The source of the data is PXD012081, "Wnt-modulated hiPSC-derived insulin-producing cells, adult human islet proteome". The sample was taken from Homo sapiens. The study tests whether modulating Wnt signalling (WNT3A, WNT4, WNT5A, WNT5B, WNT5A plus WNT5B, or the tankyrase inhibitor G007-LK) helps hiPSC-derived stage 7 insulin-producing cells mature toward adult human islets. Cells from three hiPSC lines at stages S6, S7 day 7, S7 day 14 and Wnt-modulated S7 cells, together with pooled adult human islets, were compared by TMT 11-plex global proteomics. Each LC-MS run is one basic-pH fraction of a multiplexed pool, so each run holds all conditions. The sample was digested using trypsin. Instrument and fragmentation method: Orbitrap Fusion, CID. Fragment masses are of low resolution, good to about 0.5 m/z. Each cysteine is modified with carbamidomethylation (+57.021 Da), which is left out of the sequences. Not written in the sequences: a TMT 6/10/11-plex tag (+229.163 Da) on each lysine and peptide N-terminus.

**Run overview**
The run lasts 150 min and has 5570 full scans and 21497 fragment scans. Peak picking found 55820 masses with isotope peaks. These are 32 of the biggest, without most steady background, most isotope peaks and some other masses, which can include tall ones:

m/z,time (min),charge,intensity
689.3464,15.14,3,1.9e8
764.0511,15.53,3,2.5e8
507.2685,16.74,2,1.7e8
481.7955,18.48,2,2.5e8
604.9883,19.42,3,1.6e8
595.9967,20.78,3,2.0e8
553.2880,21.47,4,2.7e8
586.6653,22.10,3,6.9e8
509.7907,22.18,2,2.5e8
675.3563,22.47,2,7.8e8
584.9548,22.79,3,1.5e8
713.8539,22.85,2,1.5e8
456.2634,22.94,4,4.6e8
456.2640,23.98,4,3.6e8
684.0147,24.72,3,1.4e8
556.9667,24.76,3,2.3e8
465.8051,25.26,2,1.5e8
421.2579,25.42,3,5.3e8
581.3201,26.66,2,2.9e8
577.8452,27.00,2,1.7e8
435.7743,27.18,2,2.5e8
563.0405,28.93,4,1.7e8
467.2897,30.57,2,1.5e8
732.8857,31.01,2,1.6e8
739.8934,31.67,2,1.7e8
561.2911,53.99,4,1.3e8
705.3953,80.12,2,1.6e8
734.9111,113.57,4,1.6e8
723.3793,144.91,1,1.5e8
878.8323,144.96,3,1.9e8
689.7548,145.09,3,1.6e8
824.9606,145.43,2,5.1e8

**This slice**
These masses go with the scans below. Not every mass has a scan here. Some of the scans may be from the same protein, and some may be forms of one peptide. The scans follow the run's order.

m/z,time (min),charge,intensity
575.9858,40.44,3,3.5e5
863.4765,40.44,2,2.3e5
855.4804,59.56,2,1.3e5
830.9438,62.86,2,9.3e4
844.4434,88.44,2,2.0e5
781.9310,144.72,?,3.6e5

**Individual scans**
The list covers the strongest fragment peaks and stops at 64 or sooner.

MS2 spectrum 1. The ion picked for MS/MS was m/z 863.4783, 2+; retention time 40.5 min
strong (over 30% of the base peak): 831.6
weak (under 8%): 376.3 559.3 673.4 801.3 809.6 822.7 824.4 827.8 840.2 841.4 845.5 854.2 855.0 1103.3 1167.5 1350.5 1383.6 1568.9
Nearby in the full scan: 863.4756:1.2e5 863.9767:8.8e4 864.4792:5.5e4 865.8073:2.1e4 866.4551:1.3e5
Fragment assignments: 824.4: y(5) | 1167.5: y(8) | 1383.6: y(10) | 559.3: b(3) | 673.4: b(4) | 801.3: b(5) | 1350.5: b(10)
Assignment: LTDNQTSTM[+15.9949]IK
Confidence in the match: 90%
From: Protein argonaute-1 (AGO1, Q9UL18) (or a close relative)

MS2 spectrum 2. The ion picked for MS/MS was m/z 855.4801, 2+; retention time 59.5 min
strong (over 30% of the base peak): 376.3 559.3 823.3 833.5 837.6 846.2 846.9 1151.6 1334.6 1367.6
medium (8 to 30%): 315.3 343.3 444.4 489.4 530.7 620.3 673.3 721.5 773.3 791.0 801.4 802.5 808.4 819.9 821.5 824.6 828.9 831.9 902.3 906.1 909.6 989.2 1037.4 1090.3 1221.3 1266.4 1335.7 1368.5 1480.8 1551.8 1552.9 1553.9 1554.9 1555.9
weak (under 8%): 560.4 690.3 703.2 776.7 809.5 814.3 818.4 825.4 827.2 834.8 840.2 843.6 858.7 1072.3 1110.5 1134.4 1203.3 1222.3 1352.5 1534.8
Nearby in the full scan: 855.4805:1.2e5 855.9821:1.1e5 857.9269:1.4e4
Relative to scan 1, the neutral mass is about 16.00 Da lighter. Shared peaks include scan 1's b(3), b(4) and b(5). Shifted by that mass: that scan's b(10) to 1334.6, y(5) to 808.4, y(8) to 1151.6, y(10) to 1367.6.
Fragment assignments: 376.3: y(1) | 489.4: y(2) | 620.3: y(3) | 721.5: y(4) | 808.4: y(5) | 909.6: y(6) | 1037.4: y(7) | 1151.6: y(8) | 1266.4: y(9) | 1367.6: y(10) | 343.3: b(1) | 444.4: b(2) | 559.3: b(3) | 673.3: b(4) | 801.4: b(5) | 902.3: b(6) | 989.2: b(7) | 1090.3: b(8) | 1221.3: b(9) | 1334.6: b(10) | 703.2: y(4)-H2O | 1072.3: b(8)-H2O | 315.3: a(1) | 846.2: precursor-H2O^2 | 560.4: b(3) isotope | 802.5: b(5) isotope | 809.5: y(5) isotope | 1222.3: b(9) isotope | 1335.7: b(10) isotope | 1368.5: y(10) isotope
Assignment: LTDNQTSTMIK
Confidence in the match: 99%
From: Protein argonaute-1 (AGO1, Q9UL18) (or a close relative)

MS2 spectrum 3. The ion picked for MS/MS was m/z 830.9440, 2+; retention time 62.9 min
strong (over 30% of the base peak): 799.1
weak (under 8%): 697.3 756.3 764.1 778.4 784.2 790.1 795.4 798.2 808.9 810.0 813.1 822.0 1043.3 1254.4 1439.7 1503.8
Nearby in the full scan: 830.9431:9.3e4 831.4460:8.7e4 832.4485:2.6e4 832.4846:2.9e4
Fragment assignments: 697.3: y(4) | 784.2: y(5) | 778.4: b(4) | 822.0: precursor-H2O^2
Assignment: LM[+15.9949]QCVSSFSK
Confidence in the match: 90%
From: Exocyst complex component 2 (EXOC2, Q96KP1)

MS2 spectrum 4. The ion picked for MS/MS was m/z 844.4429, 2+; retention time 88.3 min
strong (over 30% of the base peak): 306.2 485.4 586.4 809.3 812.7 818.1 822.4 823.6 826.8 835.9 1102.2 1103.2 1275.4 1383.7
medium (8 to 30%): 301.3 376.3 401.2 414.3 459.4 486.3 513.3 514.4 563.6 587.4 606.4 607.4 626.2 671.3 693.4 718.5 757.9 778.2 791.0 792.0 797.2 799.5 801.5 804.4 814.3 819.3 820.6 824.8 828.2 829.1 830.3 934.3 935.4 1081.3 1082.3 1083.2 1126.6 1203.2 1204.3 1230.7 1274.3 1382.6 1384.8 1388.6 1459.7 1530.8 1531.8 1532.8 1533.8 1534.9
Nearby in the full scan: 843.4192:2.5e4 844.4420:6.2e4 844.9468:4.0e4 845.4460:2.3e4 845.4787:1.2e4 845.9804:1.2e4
Fragment assignments: 306.2: y(2) | 607.4: y(4) | 301.3: b(1) | 414.3: b(2) | 485.4: b(3) | 586.4: b(4) | 1382.6: b(11) | 835.9: precursor-H2O^2 | 486.3: b(3) isotope | 587.4: b(4) isotope
Assignment: AIATPNQGVWDMR
Confidence in the match: 99%
From: Protein argonaute-1 (AGO1, Q9UL18)

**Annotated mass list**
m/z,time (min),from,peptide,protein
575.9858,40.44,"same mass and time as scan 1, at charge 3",LTDNQTSTM[+15.9949]IK,AGO1 (or a close relative)
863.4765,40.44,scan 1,LTDNQTSTM[+15.9949]IK,AGO1 (or a close relative)
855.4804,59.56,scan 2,LTDNQTSTMIK,AGO1 (or a close relative)
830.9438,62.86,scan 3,LM[+15.9949]QCVSSFSK,EXOC2
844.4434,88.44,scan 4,AIATPNQGVWDMR,AGO1
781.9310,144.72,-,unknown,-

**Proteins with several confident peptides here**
- Scans 1, 2 and 4: 2 peptides of Protein argonaute-1 (AGO1, Q9UL18). These scans cover residues 354-364 and 424-436 of its 857 residues. 1 of the peptides could also come from a close relative.